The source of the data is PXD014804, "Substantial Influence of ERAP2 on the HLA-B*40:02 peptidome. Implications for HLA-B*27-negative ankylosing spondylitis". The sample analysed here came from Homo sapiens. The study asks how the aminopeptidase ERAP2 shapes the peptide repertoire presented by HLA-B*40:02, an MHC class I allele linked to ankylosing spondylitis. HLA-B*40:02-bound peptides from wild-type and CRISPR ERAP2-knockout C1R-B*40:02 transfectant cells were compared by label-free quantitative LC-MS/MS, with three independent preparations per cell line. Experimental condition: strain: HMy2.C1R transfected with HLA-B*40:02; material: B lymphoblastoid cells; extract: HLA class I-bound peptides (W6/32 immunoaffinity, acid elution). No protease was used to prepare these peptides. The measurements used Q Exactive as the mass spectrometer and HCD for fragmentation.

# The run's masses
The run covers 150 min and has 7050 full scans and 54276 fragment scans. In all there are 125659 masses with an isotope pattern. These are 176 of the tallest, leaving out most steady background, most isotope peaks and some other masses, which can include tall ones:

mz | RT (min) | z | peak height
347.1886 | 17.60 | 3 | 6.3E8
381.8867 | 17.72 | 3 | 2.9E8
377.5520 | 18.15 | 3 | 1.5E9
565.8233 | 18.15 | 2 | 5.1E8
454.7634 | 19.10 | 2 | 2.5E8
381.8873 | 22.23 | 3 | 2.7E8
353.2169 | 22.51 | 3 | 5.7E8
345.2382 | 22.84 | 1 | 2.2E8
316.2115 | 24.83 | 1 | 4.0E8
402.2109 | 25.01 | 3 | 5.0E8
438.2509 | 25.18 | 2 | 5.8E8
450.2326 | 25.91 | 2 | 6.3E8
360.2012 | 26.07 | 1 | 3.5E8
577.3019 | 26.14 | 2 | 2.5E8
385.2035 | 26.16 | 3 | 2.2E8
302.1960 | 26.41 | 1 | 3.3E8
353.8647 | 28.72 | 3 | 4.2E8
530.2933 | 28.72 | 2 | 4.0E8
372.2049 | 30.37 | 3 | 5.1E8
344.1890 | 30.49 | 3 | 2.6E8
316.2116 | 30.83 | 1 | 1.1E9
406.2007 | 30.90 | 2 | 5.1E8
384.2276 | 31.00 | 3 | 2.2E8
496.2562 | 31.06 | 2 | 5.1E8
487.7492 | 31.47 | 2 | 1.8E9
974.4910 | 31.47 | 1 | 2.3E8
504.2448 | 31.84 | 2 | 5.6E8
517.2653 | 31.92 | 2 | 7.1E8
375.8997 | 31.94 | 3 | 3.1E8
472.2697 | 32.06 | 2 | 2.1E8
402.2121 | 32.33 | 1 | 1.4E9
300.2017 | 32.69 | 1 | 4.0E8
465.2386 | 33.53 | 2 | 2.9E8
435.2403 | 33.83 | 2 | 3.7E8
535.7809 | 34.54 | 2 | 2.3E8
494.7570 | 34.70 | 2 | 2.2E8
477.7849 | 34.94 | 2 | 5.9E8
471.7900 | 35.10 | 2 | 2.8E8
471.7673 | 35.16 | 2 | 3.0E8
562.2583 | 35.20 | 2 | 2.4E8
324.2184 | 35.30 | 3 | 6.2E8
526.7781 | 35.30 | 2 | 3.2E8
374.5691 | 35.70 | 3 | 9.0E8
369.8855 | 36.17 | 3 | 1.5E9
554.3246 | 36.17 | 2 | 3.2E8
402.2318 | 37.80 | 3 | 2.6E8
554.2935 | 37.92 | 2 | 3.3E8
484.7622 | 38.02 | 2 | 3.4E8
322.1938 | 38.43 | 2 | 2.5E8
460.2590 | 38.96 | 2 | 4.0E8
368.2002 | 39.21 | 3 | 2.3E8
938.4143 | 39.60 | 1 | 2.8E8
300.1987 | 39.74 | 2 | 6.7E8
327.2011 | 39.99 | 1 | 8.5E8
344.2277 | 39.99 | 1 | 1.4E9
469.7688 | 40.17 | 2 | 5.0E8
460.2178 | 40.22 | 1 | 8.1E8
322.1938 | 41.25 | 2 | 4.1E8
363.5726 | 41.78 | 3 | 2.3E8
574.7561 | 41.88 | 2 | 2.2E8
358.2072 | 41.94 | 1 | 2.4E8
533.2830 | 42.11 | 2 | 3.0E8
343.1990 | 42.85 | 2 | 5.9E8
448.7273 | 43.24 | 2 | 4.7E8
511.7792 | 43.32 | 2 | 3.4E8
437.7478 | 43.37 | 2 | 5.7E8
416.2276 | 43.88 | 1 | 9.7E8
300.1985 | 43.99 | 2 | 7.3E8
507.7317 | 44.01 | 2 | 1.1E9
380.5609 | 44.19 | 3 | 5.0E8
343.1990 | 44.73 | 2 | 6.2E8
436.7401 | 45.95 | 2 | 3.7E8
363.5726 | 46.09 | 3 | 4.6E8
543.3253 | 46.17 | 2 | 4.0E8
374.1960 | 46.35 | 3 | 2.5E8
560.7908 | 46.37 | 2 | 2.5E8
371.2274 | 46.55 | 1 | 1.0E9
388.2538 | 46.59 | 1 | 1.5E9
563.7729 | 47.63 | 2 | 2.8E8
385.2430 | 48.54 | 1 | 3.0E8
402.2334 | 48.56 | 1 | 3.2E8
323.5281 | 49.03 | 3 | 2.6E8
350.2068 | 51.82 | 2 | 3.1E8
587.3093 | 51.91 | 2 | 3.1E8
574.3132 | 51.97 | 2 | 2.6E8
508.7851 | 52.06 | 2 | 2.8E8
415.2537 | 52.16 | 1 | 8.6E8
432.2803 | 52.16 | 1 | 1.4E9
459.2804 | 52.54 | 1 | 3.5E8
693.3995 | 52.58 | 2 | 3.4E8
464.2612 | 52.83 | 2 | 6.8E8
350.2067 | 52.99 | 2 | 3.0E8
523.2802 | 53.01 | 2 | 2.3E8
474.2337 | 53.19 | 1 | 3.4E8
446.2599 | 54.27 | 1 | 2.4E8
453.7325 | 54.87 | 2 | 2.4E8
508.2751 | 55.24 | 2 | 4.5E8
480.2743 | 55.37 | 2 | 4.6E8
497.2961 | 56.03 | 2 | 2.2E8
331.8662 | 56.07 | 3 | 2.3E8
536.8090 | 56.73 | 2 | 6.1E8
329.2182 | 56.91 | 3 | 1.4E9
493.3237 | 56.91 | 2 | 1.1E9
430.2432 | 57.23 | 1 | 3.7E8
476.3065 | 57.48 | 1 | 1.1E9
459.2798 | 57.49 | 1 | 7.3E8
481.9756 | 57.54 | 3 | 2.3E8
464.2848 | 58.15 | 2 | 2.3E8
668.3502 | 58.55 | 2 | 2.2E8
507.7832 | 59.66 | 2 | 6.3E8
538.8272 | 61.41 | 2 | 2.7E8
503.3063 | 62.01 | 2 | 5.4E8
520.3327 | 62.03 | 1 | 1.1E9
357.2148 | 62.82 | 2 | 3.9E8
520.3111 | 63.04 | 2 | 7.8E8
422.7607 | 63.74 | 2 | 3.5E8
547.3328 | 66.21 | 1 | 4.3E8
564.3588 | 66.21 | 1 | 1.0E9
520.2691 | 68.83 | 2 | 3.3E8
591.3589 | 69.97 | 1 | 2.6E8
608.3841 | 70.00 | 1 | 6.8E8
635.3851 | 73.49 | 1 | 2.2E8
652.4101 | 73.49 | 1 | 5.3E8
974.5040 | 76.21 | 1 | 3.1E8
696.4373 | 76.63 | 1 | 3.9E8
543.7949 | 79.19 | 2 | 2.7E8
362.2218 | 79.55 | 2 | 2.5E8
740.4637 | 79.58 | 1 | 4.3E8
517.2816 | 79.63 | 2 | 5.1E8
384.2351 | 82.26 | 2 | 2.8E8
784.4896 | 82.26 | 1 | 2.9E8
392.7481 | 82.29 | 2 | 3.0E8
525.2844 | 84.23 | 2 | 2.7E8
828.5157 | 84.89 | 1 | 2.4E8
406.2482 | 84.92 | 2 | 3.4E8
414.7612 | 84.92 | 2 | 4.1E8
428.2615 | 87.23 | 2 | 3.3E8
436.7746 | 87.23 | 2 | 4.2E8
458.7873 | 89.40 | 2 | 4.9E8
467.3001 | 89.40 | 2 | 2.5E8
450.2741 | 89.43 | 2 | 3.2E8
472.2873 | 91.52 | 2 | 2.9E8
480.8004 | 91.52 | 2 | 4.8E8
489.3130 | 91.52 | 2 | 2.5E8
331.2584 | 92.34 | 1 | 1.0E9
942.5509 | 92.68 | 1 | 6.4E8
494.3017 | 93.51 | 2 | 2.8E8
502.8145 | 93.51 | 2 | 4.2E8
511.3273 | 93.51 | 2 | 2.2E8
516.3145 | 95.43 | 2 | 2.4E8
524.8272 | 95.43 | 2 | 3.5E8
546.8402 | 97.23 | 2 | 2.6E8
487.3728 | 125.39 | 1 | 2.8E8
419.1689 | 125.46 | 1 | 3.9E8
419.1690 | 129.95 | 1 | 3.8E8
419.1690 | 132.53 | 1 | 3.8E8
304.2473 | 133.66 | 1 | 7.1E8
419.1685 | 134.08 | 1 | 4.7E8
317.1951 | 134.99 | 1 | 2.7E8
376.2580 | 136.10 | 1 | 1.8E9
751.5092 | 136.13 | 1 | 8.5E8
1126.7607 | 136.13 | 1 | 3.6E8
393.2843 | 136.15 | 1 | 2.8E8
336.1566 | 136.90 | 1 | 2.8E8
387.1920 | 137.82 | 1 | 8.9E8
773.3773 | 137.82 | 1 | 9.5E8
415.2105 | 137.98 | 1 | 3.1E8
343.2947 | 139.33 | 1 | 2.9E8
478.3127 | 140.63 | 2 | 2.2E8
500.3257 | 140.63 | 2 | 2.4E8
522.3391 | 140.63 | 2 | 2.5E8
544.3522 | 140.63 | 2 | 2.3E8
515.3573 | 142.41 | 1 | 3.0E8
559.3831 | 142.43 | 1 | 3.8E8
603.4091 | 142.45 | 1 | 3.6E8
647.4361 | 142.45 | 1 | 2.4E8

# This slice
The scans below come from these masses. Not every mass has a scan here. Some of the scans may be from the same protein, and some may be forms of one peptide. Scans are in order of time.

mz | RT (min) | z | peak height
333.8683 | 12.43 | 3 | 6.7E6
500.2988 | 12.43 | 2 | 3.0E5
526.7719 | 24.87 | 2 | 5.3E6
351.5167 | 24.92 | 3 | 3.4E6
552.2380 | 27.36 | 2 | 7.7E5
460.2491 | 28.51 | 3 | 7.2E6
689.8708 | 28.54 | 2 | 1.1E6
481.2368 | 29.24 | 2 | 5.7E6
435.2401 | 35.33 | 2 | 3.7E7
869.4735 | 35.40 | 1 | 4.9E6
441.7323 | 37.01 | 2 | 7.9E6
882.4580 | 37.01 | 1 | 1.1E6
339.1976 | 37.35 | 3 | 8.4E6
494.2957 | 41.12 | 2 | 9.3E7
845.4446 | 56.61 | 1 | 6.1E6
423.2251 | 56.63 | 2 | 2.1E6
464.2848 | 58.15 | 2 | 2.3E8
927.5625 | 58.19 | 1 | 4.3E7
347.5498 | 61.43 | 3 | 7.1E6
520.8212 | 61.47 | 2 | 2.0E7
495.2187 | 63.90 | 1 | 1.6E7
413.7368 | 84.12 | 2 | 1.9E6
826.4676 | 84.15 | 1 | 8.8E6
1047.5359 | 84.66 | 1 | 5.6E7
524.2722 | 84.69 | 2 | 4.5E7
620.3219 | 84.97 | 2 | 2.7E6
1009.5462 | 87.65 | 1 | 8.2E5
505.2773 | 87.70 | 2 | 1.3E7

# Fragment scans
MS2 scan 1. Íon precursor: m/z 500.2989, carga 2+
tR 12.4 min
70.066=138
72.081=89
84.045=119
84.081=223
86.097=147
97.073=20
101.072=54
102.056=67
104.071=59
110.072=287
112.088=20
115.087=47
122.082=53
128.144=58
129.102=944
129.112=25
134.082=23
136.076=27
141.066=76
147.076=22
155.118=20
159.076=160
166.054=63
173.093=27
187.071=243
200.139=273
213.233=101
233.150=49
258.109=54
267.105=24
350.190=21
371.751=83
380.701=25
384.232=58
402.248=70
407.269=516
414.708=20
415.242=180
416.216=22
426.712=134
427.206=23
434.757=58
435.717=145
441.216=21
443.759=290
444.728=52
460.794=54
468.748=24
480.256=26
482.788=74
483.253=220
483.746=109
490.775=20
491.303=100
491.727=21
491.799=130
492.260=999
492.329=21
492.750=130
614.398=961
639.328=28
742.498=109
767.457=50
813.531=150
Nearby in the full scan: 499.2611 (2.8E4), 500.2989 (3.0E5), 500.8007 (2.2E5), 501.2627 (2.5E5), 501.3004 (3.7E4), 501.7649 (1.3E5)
Peak annotations:
233.15 y2
614.40 y5
742.50 y6
371.75 y6++
813.53 y7
407.27 y7++
187.07 b2
258.11 b3
483.25 b5
767.46 b7
384.23 b7++
434.76 b8++
159.08 a2
491.30 parent-H2O++
70.07 imm. P
84.05 imm. E-H2O
84.08 imm. K-NH3
86.10 imm. L/I
102.06 imm. E
112.09 imm. R-NH3
129.11 imm. R
ID: GEAKPRKTL
Confidence: firm, 99%
Competing matches: nothing close
Source protein: WASH complex subunit 2A (WASHC2A, Q641Q2) (or a close relative)

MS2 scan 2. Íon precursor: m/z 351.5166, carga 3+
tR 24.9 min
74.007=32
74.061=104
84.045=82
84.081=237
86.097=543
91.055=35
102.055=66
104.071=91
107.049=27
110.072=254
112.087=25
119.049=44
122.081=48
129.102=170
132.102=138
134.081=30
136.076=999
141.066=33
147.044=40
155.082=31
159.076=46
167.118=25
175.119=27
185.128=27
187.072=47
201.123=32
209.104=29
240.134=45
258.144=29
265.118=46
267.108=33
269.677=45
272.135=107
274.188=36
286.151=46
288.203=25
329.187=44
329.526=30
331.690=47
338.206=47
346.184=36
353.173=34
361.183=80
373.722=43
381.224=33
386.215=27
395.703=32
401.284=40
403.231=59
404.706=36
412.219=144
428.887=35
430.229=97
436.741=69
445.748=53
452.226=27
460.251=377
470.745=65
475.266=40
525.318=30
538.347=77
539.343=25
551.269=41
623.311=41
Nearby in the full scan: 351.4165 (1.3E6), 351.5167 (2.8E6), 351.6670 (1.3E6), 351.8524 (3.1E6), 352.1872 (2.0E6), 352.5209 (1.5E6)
Peak annotations:
274.19 y2
403.23 y3
460.25 y4
623.31 y5
258.14 b2
430.23 b4
240.13 b2-H2O
412.22 b4-H2O
74.06 imm. T
84.05 imm. E-H2O
84.08 imm. K-NH3
102.06 imm. E
112.09 imm. R-NH3
136.08 imm. Y
ID: KEATYGERV
Confidence: firm, 99%
Competing matches: nothing close
Source protein: Ribonucleoside-diphosphate reductase subunit M2 (RRM2, P31350)

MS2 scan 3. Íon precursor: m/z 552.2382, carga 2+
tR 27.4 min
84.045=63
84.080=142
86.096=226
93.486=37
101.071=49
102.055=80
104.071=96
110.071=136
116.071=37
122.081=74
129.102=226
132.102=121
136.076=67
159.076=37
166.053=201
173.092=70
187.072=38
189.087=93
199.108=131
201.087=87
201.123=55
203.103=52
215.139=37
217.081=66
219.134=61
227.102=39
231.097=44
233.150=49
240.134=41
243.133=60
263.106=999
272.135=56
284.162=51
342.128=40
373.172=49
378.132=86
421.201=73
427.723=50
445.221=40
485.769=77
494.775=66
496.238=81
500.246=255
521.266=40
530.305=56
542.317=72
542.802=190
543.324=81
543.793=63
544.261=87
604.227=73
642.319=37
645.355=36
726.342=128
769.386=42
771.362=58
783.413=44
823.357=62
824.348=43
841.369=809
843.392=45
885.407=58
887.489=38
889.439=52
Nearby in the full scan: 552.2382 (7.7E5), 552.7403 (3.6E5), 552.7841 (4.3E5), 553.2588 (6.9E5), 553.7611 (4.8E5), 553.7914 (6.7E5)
Peak annotations:
166.05 y1
263.11 y2
378.13 y3
604.23 y5
272.14 b2
500.25 b4
726.34 b6
841.37 b7
199.11 y2-CH4SO
823.36 b7-H2O
824.35 b7-NH3
227.10 int. EP
342.13 int. PED
84.05 imm. E-H2O
102.06 imm. E
ID: RDVEPEDPM[Oxidation]
Confidence: firm, 99%
Competing matches: nothing close
Source protein: Myeloid leukemia factor 2 (MLF2, Q15773)

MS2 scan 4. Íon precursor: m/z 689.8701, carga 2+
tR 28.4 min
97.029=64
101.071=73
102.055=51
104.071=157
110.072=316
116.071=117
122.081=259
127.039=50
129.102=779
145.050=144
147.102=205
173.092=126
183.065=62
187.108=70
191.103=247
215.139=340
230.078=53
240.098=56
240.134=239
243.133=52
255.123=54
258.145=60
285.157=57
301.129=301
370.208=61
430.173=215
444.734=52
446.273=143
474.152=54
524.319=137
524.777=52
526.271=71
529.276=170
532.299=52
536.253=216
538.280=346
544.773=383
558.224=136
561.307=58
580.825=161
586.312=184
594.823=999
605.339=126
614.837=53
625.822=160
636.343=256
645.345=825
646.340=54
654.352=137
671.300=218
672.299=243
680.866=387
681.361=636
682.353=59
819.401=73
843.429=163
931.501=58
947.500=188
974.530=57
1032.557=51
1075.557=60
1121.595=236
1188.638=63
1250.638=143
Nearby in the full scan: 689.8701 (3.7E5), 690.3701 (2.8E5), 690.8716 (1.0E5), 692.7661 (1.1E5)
Peak annotations:
191.10 y2
974.53 y8
1121.60 y9
561.31 y9++
1250.64 y10
625.82 y10++
258.15 b2
819.40 b6
947.50 b7
1075.56 b8
538.28 b8++
1188.64 b9
594.82 b9++
645.35 b10++
173.09 y2-H2O
240.13 b2-H2O
529.28 b8-H2O++
586.31 b9-NH3++
636.34 b10-H2O++
680.87 parent-H2O++
681.36 parent-NH3++
215.14 int. LT
101.07 imm. Q
102.06 imm. E
ID: KEFEREKQLTA
Confidence: firm, 99%
Competing matches: nothing close
Source protein: Biogenesis of lysosome-related organelles complex 1 subunit 6 (BLOC1S6, Q9UL45)

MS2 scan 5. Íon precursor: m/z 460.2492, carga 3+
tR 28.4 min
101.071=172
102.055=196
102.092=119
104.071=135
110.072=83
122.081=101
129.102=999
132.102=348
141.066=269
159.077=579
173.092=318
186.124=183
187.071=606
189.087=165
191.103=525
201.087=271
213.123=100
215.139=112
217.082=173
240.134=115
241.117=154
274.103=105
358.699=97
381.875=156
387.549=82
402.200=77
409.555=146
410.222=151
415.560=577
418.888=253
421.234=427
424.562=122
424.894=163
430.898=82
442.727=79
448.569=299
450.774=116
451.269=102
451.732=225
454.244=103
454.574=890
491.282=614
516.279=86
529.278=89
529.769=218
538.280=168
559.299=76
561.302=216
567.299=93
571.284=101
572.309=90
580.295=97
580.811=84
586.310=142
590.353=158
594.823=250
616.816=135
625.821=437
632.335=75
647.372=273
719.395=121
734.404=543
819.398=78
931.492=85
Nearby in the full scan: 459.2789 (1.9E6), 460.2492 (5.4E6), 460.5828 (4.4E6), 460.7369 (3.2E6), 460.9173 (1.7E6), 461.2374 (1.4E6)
The same neutral mass as scan 4, at another charge and at about the same time. Shared peaks include that scan's b6, b8++, b9++, y2, y9++ and y10++.
Peak annotations:
191.10 y2
561.30 y9++
625.82 y10++
819.40 b6
538.28 b8++
594.82 b9++
173.09 y2-H2O
616.82 y10-H2O++
240.13 b2-H2O
241.12 b2-NH3
529.28 b8-H2O++
529.77 b8-NH3++
586.31 b9-NH3++
454.24 parent-H2O+++
454.57 parent-NH3+++
101.07 imm. Q
102.06 imm. E
ID: KEFEREKQLTA
Confidence: firm, 99%
Competing matches: nothing close
Source protein: Biogenesis of lysosome-related organelles complex 1 subunit 6 (BLOC1S6, Q9UL45)

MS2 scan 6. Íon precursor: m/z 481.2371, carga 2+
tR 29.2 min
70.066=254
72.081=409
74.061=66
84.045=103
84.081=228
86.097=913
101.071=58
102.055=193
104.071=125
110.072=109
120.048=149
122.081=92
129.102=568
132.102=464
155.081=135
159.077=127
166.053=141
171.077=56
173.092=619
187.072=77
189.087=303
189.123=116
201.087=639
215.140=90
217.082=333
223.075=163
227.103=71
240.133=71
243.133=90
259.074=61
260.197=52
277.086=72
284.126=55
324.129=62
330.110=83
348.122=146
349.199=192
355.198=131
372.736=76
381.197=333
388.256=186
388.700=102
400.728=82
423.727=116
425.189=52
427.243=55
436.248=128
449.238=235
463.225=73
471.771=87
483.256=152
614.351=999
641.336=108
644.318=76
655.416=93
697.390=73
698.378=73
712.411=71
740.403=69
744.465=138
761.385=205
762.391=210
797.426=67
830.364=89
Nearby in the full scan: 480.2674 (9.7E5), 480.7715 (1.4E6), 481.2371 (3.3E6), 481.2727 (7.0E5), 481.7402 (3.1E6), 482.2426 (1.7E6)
Peak annotations:
132.10 y1
388.26 y4
614.35 y6
761.39 y7
381.20 y7++
201.09 b2
348.12 b3
830.36 b8
697.39 y7-CH4SO
349.20 y7-CH4SO++
284.13 b3-CH4SO
330.11 b3-H2O
173.09 a2
449.24 parent-CH4SO++
227.10 int. PE
259.07 int. EM[Oxidation]-H2O
277.09 int. EM[Oxidation]
355.20 int. PEK
483.26 int. PEKGA
70.07 imm. P
84.05 imm. E-H2O
84.08 imm. K-NH3
86.10 imm. L/I
102.06 imm. E
ID: AEM[Oxidation]PEKGAL
Confidence: firm, 99%
Competing matches: nothing close
Source protein: Zinc finger protein 286A (ZNF286A, Q9HBT8)

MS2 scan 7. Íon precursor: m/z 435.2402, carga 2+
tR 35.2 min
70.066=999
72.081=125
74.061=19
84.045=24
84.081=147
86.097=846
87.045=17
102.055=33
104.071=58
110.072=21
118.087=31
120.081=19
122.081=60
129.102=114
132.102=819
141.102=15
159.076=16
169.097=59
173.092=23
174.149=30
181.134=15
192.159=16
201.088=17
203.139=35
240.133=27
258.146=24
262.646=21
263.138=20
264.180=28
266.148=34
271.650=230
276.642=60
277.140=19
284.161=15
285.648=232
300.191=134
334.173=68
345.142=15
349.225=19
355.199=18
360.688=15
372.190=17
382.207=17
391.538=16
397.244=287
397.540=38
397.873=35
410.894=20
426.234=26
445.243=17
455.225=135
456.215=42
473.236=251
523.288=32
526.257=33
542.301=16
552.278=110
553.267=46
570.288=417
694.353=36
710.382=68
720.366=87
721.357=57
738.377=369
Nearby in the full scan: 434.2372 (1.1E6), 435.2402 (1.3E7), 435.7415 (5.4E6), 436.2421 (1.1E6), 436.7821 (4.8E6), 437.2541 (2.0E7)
Peak annotations:
132.10 y1
203.14 y2
300.19 y3
397.24 y4
258.15 b2
372.19 b3
473.24 b4
570.29 b5
285.65 b5++
334.17 b6++
738.38 b7
240.13 b2-H2O
455.23 b4-H2O
552.28 b5-H2O
553.27 b5-NH3
276.64 b5-H2O++
720.37 b7-H2O
721.36 b7-NH3
360.69 b7-H2O++
445.24 a4
710.38 a7
426.23 parent-H2O++
141.10 int. PA-CO
169.10 int. PA
266.15 int. PPA
345.14 int. ENT
70.07 imm. P
74.06 imm. T
84.05 imm. E-H2O
84.08 imm. K-NH3
86.10 imm. L/I
102.06 imm. E
ID: KENTPPAL
Confidence: firm, 99%
Competing matches: nothing close
Source protein: Ribonucleoside-diphosphate reductase subunit M2 (RRM2, P31350)

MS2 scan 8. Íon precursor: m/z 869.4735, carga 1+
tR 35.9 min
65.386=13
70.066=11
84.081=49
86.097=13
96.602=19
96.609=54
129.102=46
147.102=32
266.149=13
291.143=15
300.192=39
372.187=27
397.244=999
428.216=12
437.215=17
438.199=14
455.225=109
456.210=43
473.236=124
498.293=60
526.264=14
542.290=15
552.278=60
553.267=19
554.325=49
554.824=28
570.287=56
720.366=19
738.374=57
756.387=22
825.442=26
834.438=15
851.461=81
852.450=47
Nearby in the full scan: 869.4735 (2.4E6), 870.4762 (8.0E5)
Same neutral mass as scan 7, in a different charge state. Shared peaks include that scan's b3, b4, b5, b7, y3 and y4.
Peak annotations:
300.19 y3
397.24 y4
498.29 y5
372.19 b3
473.24 b4
570.29 b5
738.37 b7
455.23 b4-H2O
456.21 b4-NH3
552.28 b5-H2O
553.27 b5-NH3
720.37 b7-H2O
542.29 a5
851.46 parent-H2O
852.45 parent-NH3
266.15 int. PPA
70.07 imm. P
84.08 imm. K-NH3
86.10 imm. L/I
ID: KENTPPAL
Confidence: firm, 99%
Competing matches: nothing close
Source protein: Ribonucleoside-diphosphate reductase subunit M2 (RRM2, P31350)

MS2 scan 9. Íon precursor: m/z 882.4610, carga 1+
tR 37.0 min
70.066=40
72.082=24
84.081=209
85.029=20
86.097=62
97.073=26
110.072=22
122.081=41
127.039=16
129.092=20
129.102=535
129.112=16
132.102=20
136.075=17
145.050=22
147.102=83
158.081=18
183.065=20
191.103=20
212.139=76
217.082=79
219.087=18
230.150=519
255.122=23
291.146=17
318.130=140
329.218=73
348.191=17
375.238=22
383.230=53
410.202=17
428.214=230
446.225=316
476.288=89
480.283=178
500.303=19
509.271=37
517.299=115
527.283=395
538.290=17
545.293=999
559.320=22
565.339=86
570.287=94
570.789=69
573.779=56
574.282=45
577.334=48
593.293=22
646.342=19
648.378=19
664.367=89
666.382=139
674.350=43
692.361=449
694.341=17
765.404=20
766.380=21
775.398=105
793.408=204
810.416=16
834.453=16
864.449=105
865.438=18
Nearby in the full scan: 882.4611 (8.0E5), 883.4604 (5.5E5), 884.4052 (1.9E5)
Peak annotations:
191.10 y2
565.34 y5
666.38 y6
217.08 b2
318.13 b3
446.23 b4
545.29 b5
692.36 b6
793.41 b7
428.21 b4-H2O
527.28 b5-H2O
674.35 b6-H2O
775.40 b7-H2O
517.30 a5
664.37 a6
864.45 parent-H2O
865.44 parent-NH3
212.14 int. TK-H2O
230.15 int. TK
329.22 int. TKV
348.19 int. VFT
375.24 int. KVF
476.29 int. TKVF
72.08 imm. V
84.08 imm. K-NH3
ID: SETKVFTA
Confidence: firm, 99%
Competing matches: nothing close
Source protein: Ubiquitin-associated protein 2 (UBAP2, Q5T6F2)

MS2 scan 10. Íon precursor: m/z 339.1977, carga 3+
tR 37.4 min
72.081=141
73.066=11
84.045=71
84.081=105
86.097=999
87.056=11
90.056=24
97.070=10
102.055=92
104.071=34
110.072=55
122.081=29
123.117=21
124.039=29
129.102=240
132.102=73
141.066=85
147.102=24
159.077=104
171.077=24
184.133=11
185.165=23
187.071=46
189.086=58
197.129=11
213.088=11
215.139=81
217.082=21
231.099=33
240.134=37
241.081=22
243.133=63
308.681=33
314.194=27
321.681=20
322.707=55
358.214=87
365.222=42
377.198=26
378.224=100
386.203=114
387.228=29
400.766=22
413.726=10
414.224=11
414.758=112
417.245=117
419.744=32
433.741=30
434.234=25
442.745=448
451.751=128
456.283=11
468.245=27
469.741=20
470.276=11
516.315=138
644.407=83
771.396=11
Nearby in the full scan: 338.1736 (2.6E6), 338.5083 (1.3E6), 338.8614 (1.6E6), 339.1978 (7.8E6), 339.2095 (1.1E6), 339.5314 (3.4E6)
Peak annotations:
132.10 y1
417.25 y3
516.32 y4
644.41 y5
322.71 y5++
387.23 y6++
451.75 y7++
243.13 b2
378.22 b6++
442.75 b7++
314.19 y5-NH3++
433.74 b7-H2O++
434.23 b7-NH3++
215.14 a2
72.08 imm. V
84.05 imm. E-H2O
84.08 imm. K-NH3
86.10 imm. L/I
102.06 imm. E
ID: LEEKVREL
Confidence: good, 95%
Competing matches: nothing close
Source protein: Dynactin subunit 1 (DCTN1, Q14203)

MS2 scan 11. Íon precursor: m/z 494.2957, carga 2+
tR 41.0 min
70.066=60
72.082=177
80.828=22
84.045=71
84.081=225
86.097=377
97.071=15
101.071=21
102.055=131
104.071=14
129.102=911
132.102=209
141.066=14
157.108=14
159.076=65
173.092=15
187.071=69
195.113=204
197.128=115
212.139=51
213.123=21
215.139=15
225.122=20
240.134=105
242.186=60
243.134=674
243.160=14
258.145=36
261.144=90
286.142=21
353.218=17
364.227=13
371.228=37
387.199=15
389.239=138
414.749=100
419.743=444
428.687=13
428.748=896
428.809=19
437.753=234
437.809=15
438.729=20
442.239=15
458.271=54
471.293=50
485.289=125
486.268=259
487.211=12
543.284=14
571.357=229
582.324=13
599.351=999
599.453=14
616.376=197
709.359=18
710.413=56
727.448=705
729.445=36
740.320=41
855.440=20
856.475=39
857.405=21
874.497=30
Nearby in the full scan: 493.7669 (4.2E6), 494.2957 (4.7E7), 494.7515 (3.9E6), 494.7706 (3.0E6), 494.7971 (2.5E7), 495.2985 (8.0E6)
Peak annotations:
132.10 y1
261.14 y2
389.24 y3
387.20 b3
486.27 b4
599.35 b5
727.45 b6
364.23 b6++
428.75 b7++
243.13 y2-H2O
371.23 y3-H2O
582.32 b5-NH3
710.41 b6-NH3
419.74 b7-H2O++
458.27 a4
571.36 a5
485.29 parent-H2O++
240.13 int. KE-H2O
242.19 int. IK
258.15 int. KE
72.08 imm. V
84.05 imm. E-H2O
84.08 imm. K-NH3
86.10 imm. L/I
102.06 imm. E
ID: RETVIKEL
Confidence: fair, 70%
Competing matches: ISRELKEI (speculative, 25%)
The fragments do not clearly separate these candidates.
Source protein: Dynactin subunit 1 (DCTN1, Q14203), if the peptide is right

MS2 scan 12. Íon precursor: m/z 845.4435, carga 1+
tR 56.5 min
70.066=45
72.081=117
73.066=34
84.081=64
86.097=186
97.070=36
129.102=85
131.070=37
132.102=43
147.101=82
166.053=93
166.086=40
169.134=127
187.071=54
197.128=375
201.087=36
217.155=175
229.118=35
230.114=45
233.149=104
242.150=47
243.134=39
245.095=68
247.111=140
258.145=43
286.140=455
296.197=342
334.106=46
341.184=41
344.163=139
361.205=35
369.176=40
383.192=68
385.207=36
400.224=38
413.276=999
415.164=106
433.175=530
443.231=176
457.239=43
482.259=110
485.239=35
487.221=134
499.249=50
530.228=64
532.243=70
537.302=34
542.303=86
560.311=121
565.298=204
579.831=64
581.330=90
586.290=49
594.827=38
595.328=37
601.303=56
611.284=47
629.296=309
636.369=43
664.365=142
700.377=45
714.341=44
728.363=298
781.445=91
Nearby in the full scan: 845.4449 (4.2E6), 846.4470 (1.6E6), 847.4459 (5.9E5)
Peak annotations:
217.16 y2
413.28 y4
560.31 y5
187.07 b2
286.14 b3
433.18 b4
530.23 b5
629.30 b6
728.36 b7
369.18 b4-CH4SO
415.16 b4-H2O
565.30 b6-CH4SO
611.28 b6-H2O
664.37 b7-CH4SO
258.15 a3
601.30 a6
781.45 parent-CH4SO
169.13 int. PV-CO
197.13 int. PV
229.12 int. EV
245.10 int. M[Oxidation]P
247.11 int. VM[Oxidation]
296.20 int. PVV
344.16 int. VM[Oxidation]P
443.23 int. VM[Oxidation]PV
70.07 imm. P
72.08 imm. V
ID: GEVM[Oxidation]PVVV
Confidence: firm, 99%
Competing matches: nothing close
Source protein: U11/U12 small nuclear ribonucleoprotein 25 kDa protein (SNRNP25, Q9BV90)

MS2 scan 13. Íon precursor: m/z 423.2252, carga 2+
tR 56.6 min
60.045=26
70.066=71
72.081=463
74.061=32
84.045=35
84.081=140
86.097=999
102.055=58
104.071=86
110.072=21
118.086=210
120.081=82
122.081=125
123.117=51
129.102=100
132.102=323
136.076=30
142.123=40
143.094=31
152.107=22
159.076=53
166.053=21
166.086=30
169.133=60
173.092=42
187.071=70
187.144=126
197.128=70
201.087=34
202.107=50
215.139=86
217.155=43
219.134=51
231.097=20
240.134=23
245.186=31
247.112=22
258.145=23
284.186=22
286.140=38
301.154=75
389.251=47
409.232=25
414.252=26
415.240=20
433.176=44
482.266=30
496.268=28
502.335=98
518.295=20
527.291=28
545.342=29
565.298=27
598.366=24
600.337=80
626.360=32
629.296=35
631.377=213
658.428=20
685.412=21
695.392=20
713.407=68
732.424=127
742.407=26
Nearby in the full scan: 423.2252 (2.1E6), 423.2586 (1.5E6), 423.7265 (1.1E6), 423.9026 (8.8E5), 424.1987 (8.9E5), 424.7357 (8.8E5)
Same neutral mass as scan 12, in a different charge state and at about the same time. The peaks in common include scan 12's b2, b3, b4, b6 and y2.
Peak annotations:
118.09 y1
217.16 y2
187.07 b2
286.14 b3
433.18 b4
629.30 b6
565.30 b6-CH4SO
159.08 a2
258.15 a3
70.07 imm. P
72.08 imm. V
84.05 imm. E-H2O
102.06 imm. E
ID: GEVM[Oxidation]PVVV
Confidence: firm, 99%
Competing matches: nothing close
Source protein: U11/U12 small nuclear ribonucleoprotein 25 kDa protein (SNRNP25, Q9BV90)

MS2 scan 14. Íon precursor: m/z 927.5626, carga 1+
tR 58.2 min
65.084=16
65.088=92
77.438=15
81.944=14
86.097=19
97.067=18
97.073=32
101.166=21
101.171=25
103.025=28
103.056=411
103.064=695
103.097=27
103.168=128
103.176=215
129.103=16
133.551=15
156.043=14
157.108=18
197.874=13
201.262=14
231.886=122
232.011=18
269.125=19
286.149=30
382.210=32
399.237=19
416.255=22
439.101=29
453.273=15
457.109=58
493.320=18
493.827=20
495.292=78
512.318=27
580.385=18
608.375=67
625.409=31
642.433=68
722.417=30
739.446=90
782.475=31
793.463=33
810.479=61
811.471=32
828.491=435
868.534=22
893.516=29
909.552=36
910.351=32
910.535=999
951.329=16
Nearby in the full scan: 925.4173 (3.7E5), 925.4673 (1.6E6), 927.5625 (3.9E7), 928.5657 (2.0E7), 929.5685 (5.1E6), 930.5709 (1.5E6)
Peak annotations:
416.26 y4
286.15 b2
399.24 b3
512.32 b4
625.41 b5
739.45 b6
810.48 b7
495.29 b4-NH3
608.38 b5-NH3
722.42 b6-NH3
793.46 b7-NH3
909.55 parent-H2O
910.54 parent-NH3
86.10 imm. L/I
ID: REIIINAV
Confidence: firm, 98%
Competing matches: nothing close
Source protein: Ribonucleoside-diphosphate reductase subunit M2 (RRM2, P31350)

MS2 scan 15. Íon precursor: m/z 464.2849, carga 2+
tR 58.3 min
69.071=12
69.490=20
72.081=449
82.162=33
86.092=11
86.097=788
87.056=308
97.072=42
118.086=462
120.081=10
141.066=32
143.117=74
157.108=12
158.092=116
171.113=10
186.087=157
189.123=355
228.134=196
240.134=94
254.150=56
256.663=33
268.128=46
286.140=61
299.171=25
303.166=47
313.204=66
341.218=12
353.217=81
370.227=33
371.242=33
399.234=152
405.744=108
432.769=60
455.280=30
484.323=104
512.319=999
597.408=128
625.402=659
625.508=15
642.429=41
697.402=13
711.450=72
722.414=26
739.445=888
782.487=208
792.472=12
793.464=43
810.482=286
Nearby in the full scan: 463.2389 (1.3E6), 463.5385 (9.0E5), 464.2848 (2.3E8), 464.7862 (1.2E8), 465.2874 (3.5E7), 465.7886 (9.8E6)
The same neutral mass as scan 14, in a different charge state and at about the same time. The peaks in common include scan 14's b3, b4, b5, b6 and b7.
Peak annotations:
118.09 y1
189.12 y2
303.17 y3
399.23 b3
512.32 b4
256.66 b4++
625.40 b5
313.20 b5++
739.45 b6
370.23 b6++
810.48 b7
405.74 b7++
171.11 y2-H2O
286.14 y3-NH3
722.41 b6-NH3
792.47 b7-H2O
793.46 b7-NH3
371.24 a3
484.32 a4
597.41 a5
711.45 a6
782.49 a7
455.28 parent-H2O++
158.09 int. NA-CO
186.09 int. NA
228.13 int. IN
299.17 int. INA
341.22 int. IIN
72.08 imm. V
86.10 imm. L/I
87.06 imm. N
ID: REIIINAV
Confidence: firm, 99%
Competing matches: nothing close
Source protein: Ribonucleoside-diphosphate reductase subunit M2 (RRM2, P31350)

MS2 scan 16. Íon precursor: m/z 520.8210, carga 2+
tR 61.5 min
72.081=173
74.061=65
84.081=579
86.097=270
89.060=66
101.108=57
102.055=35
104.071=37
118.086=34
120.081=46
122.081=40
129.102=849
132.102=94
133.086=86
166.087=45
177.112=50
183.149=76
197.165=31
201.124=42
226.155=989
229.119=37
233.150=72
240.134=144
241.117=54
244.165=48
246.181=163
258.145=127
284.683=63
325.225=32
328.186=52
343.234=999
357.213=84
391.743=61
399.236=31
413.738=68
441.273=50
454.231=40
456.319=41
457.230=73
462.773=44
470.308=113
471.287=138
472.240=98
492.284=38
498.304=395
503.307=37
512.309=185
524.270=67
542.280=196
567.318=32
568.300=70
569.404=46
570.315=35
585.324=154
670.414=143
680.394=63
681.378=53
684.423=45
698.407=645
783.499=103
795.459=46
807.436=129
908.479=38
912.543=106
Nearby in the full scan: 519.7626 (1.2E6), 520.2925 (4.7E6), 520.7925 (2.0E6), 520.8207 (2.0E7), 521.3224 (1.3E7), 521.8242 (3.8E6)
Peak annotations:
118.09 y1
246.18 y2
343.23 y3
456.32 y4
569.40 y5
684.42 y6
783.50 y7
912.54 y8
258.15 b2
357.21 b3
472.24 b4
585.32 b5
698.41 b6
795.46 b7
325.23 y3-H2O
240.13 b2-H2O
241.12 b2-NH3
454.23 b4-H2O
567.32 b5-H2O
568.30 b5-NH3
680.39 b6-H2O
681.38 b6-NH3
101.11 a1
670.41 a6
512.31 parent-NH3++
201.12 int. EV-CO
226.16 int. PK
229.12 int. EV
328.19 int. VDL
441.27 int. VDLI
457.23 int. EVDL
72.08 imm. V
84.08 imm. K-NH3
86.10 imm. L/I
102.06 imm. E
ID: KEVDLIPKV
Confidence: firm, 99%
Competing matches: nothing close
Source protein: WASH complex subunit 2A (WASHC2A, Q641Q2) (or a close relative)

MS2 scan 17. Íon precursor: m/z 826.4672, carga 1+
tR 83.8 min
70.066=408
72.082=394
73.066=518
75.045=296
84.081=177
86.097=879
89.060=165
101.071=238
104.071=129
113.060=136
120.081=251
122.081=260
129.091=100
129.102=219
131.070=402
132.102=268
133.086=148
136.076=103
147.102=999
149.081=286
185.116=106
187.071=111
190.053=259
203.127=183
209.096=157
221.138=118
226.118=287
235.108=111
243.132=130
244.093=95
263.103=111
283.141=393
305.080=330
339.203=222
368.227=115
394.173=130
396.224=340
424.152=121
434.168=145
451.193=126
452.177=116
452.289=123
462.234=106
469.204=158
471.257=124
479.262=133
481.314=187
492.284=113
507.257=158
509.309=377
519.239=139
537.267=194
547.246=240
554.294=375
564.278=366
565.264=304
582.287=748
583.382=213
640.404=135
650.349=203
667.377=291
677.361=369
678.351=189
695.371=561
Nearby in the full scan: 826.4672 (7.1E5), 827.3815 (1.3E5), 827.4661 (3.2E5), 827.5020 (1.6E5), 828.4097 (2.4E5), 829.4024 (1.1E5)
Peak annotations:
132.10 y1
583.38 y5
640.40 y6
187.07 b2
244.09 b3
469.20 b5
582.29 b6
695.37 b7
451.19 b5-H2O
452.18 b5-NH3
564.28 b6-H2O
565.26 b6-NH3
677.36 b7-H2O
678.35 b7-NH3
554.29 a6
667.38 a7
283.14 int. GPQ
339.20 int. PQL
396.22 int. GPQL
452.29 int. PQLL
70.07 imm. P
86.10 imm. L/I
101.07 imm. Q
ID: GEGPQLLL
Confidence: firm, 98%
Competing matches: nothing close
Source protein: Large proline-rich protein BAG6 (BAG6, P46379)

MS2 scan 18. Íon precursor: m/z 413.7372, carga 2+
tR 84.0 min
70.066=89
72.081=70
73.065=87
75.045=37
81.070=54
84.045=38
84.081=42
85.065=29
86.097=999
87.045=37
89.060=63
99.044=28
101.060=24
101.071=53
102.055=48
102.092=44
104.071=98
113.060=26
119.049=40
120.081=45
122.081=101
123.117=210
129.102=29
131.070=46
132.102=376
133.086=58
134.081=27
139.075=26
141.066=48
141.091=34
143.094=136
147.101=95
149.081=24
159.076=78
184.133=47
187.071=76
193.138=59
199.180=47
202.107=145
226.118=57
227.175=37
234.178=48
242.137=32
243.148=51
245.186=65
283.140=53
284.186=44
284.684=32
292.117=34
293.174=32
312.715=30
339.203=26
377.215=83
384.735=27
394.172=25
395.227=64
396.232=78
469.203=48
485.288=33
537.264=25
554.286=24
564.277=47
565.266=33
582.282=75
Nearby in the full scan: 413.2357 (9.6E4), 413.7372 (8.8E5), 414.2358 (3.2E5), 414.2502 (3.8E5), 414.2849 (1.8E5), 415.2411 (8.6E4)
Same neutral mass as scan 17, in a different charge state and at about the same time. Recurring here: that scan's b2, b5 and y1.
Peak annotations:
132.10 y1
245.19 y2
187.07 b2
469.20 b5
227.18 y2-H2O
564.28 b6-H2O
565.27 b6-NH3
159.08 a2
283.14 int. GPQ
339.20 int. PQL
70.07 imm. P
84.05 imm. E-H2O
86.10 imm. L/I
101.07 imm. Q
102.06 imm. E
ID: GEGPQLLL
Confidence: good, 90%
Competing matches: nothing close
Source protein: Large proline-rich protein BAG6 (BAG6, P46379)

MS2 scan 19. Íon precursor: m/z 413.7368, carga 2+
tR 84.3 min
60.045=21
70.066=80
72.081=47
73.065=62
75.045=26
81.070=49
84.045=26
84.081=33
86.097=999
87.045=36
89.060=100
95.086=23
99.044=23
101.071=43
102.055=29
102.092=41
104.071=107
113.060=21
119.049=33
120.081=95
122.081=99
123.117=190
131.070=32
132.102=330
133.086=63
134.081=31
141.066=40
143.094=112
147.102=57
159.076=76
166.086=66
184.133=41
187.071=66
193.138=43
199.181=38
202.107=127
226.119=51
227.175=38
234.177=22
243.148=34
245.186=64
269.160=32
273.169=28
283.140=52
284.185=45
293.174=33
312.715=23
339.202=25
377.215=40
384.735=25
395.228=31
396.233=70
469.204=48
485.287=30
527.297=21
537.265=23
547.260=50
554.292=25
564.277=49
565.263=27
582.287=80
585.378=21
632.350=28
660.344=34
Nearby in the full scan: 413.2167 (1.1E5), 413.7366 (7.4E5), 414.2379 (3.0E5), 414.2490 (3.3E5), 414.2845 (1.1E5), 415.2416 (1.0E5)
Same precursor as scan 18 and at about the same time. The peaks in common include that scan's b2, b5, y1 and y2.
Peak annotations:
132.10 y1
245.19 y2
187.07 b2
469.20 b5
582.29 b6
227.18 y2-H2O
564.28 b6-H2O
565.26 b6-NH3
159.08 a2
554.29 a6
226.12 int. PQ
283.14 int. GPQ
339.20 int. PQL
70.07 imm. P
84.05 imm. E-H2O
86.10 imm. L/I
101.07 imm. Q
102.06 imm. E
ID: GEGPQLLL
Confidence: good, 95%
Competing matches: nothing close
Source protein: Large proline-rich protein BAG6 (BAG6, P46379)

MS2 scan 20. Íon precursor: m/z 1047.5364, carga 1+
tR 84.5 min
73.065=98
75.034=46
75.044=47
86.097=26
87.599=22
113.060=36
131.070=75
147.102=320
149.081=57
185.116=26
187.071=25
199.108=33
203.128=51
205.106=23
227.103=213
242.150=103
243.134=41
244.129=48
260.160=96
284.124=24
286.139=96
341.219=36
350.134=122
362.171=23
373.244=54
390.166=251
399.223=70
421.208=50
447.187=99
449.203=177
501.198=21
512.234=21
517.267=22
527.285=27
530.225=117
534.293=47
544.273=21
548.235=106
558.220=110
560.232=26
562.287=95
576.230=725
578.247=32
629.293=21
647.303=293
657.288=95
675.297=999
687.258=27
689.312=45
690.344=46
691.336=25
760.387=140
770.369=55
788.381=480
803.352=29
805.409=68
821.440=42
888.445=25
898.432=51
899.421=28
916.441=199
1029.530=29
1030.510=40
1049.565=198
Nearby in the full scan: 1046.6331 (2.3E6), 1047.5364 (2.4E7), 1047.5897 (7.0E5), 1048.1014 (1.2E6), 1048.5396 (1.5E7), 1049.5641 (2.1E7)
Peak annotations:
260.16 y2
373.24 y3
821.44 y7
227.10 b2
390.17 b3
447.19 b4
576.23 b5
675.30 b6
788.38 b7
916.44 b8
242.15 y2-H2O
558.22 b5-H2O
657.29 b6-H2O
770.37 b7-H2O
898.43 b8-H2O
899.42 b8-NH3
199.11 a2
362.17 a3
548.24 a5
647.30 a6
760.39 a7
888.45 a8
1029.53 parent-H2O
1030.51 parent-NH3
187.07 int. GE
286.14 int. GEV
341.22 int. VIQ
350.13 int. EYG
399.22 int. GEVI
449.20 int. YGEV
86.10 imm. L/I
ID: PEYGEVIQL
Confidence: firm, 99%
Competing matches: nothing close
Source protein: Eukaryotic translation initiation factor 1b (EIF1B, O60739) (or a close relative)

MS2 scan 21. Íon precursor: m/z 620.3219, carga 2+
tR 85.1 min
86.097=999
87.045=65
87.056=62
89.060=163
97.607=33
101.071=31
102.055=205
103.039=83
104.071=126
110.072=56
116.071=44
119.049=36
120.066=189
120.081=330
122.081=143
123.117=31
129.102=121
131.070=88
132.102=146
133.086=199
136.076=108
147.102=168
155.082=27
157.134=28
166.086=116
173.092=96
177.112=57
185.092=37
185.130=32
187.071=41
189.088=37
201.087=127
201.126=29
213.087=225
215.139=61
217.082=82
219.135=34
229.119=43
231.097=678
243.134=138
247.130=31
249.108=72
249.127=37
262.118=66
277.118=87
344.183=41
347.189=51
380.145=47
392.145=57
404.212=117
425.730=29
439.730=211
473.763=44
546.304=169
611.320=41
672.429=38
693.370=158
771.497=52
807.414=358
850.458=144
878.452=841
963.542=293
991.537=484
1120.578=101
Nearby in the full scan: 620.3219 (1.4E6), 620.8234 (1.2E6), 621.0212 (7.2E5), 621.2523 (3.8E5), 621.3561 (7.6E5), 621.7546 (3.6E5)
Peak annotations:
120.07 y1
249.11 y2
546.30 b4
693.37 b5
347.19 b5++
807.41 b6
404.21 b6++
878.45 b7
439.73 b7++
991.54 b8
1120.58 b9
102.06 y1-H2O
231.10 y2-H2O
344.18 y3-H2O
850.46 a7
963.54 a8
611.32 parent-H2O++
157.13 int. AI-CO
185.13 int. AI
215.14 int. IE-CO
243.13 int. IE
262.12 int. FN
277.12 int. EF
86.10 imm. L/I
87.06 imm. N
120.08 imm. F
ID: REFLFNAIET
Confidence: fair, 70%
Competing matches: RELFFNAIET (speculative, 25%)
The peaks leave doubt about the order of one residue pair.
Source protein: Ribonucleoside-diphosphate reductase subunit M2 (RRM2, P31350) (or a close relative), if the peptide is right

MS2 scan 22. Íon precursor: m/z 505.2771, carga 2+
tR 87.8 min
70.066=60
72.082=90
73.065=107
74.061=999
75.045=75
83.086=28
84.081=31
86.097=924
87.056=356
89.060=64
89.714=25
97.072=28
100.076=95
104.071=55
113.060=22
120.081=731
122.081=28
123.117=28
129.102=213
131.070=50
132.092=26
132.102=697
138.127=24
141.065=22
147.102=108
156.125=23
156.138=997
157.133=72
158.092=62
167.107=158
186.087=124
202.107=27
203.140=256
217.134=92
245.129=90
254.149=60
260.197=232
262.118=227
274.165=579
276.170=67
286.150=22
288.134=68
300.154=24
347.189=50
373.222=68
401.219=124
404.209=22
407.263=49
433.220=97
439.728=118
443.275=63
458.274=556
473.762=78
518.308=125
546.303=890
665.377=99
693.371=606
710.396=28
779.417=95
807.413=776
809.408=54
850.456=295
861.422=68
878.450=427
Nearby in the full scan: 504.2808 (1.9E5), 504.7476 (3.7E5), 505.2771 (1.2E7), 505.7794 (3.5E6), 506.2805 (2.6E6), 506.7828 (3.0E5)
Peak annotations:
132.10 y1
203.14 y2
286.15 b2
433.22 b3
546.30 b4
693.37 b5
347.19 b5++
807.41 b6
404.21 b6++
878.45 b7
439.73 b7++
300.15 y3-NH3
861.42 b7-NH3
518.31 a4
665.38 a5
779.42 a6
850.46 a7
158.09 int. NA-CO
186.09 int. NA
262.12 int. FN
86.10 imm. L/I
87.06 imm. N
120.08 imm. F
ID: REFLFNAI
Confidence: firm, 99%
Competing matches: nothing close
Source protein: Ribonucleoside-diphosphate reductase subunit M2 (RRM2, P31350) (or a close relative)

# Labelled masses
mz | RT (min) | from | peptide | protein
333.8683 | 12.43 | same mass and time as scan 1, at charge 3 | GEAKPRKTL | WASHC2A (or a close relative)
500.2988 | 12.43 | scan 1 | GEAKPRKTL | WASHC2A (or a close relative)
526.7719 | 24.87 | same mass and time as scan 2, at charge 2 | KEATYGERV | RRM2
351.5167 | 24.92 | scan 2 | KEATYGERV | RRM2
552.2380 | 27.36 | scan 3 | RDVEPEDPM[Oxidation] | MLF2
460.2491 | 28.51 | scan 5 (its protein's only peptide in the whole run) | KEFEREKQLTA | BLOC1S6 (rests on one peptide)
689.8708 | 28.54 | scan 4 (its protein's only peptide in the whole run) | KEFEREKQLTA | BLOC1S6 (rests on one peptide)
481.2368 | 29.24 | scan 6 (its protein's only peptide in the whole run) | AEM[Oxidation]PEKGAL | ZNF286A (rests on one peptide)
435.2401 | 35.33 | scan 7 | KENTPPAL | RRM2
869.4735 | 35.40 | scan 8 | KENTPPAL | RRM2
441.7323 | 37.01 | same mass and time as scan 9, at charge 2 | SETKVFTA | UBAP2
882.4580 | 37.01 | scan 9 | SETKVFTA | UBAP2
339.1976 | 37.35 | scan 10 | LEEKVREL | DCTN1
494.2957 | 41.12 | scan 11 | RETVIKEL (uncertain) | DCTN1, if the peptide is right
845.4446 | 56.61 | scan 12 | GEVM[Oxidation]PVVV | SNRNP25
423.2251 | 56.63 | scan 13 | GEVM[Oxidation]PVVV | SNRNP25
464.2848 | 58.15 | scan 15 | REIIINAV | RRM2
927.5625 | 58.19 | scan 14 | REIIINAV | RRM2
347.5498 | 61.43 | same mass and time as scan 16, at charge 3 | KEVDLIPKV | WASHC2A (or a close relative)
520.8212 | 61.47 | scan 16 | KEVDLIPKV | WASHC2A (or a close relative)
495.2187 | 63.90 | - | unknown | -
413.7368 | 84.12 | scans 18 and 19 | GEGPQLLL | BAG6
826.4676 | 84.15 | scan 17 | GEGPQLLL | BAG6
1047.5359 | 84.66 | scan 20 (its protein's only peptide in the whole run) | PEYGEVIQL | EIF1B (or a close relative) (rests on one peptide)
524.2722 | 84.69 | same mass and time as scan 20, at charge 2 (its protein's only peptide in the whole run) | PEYGEVIQL | EIF1B (or a close relative) (rests on one peptide)
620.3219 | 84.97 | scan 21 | REFLFNAIET (uncertain) | RRM2 (or a close relative), if the peptide is right
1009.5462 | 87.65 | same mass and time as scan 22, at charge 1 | REFLFNAI | RRM2 (or a close relative)
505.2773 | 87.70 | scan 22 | REFLFNAI | RRM2 (or a close relative)

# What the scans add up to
- Scans 1 and 16: 2 peptides of WASH complex subunit 2A (WASHC2A, Q641Q2). These scans cover residues 125-133 and 315-323 of its 1341 residues. Each could also come from a close relative.
- Scans 2, 7, 8, 14, 15 and 22: 4 peptides of Ribonucleoside-diphosphate reductase subunit M2 (RRM2, P31350). These scans cover residues 30-37, 190-197, 217-225 and 290-297 of its 389 residues. 1 of the peptides could also come from a close relative. Scan 21 may belong here too.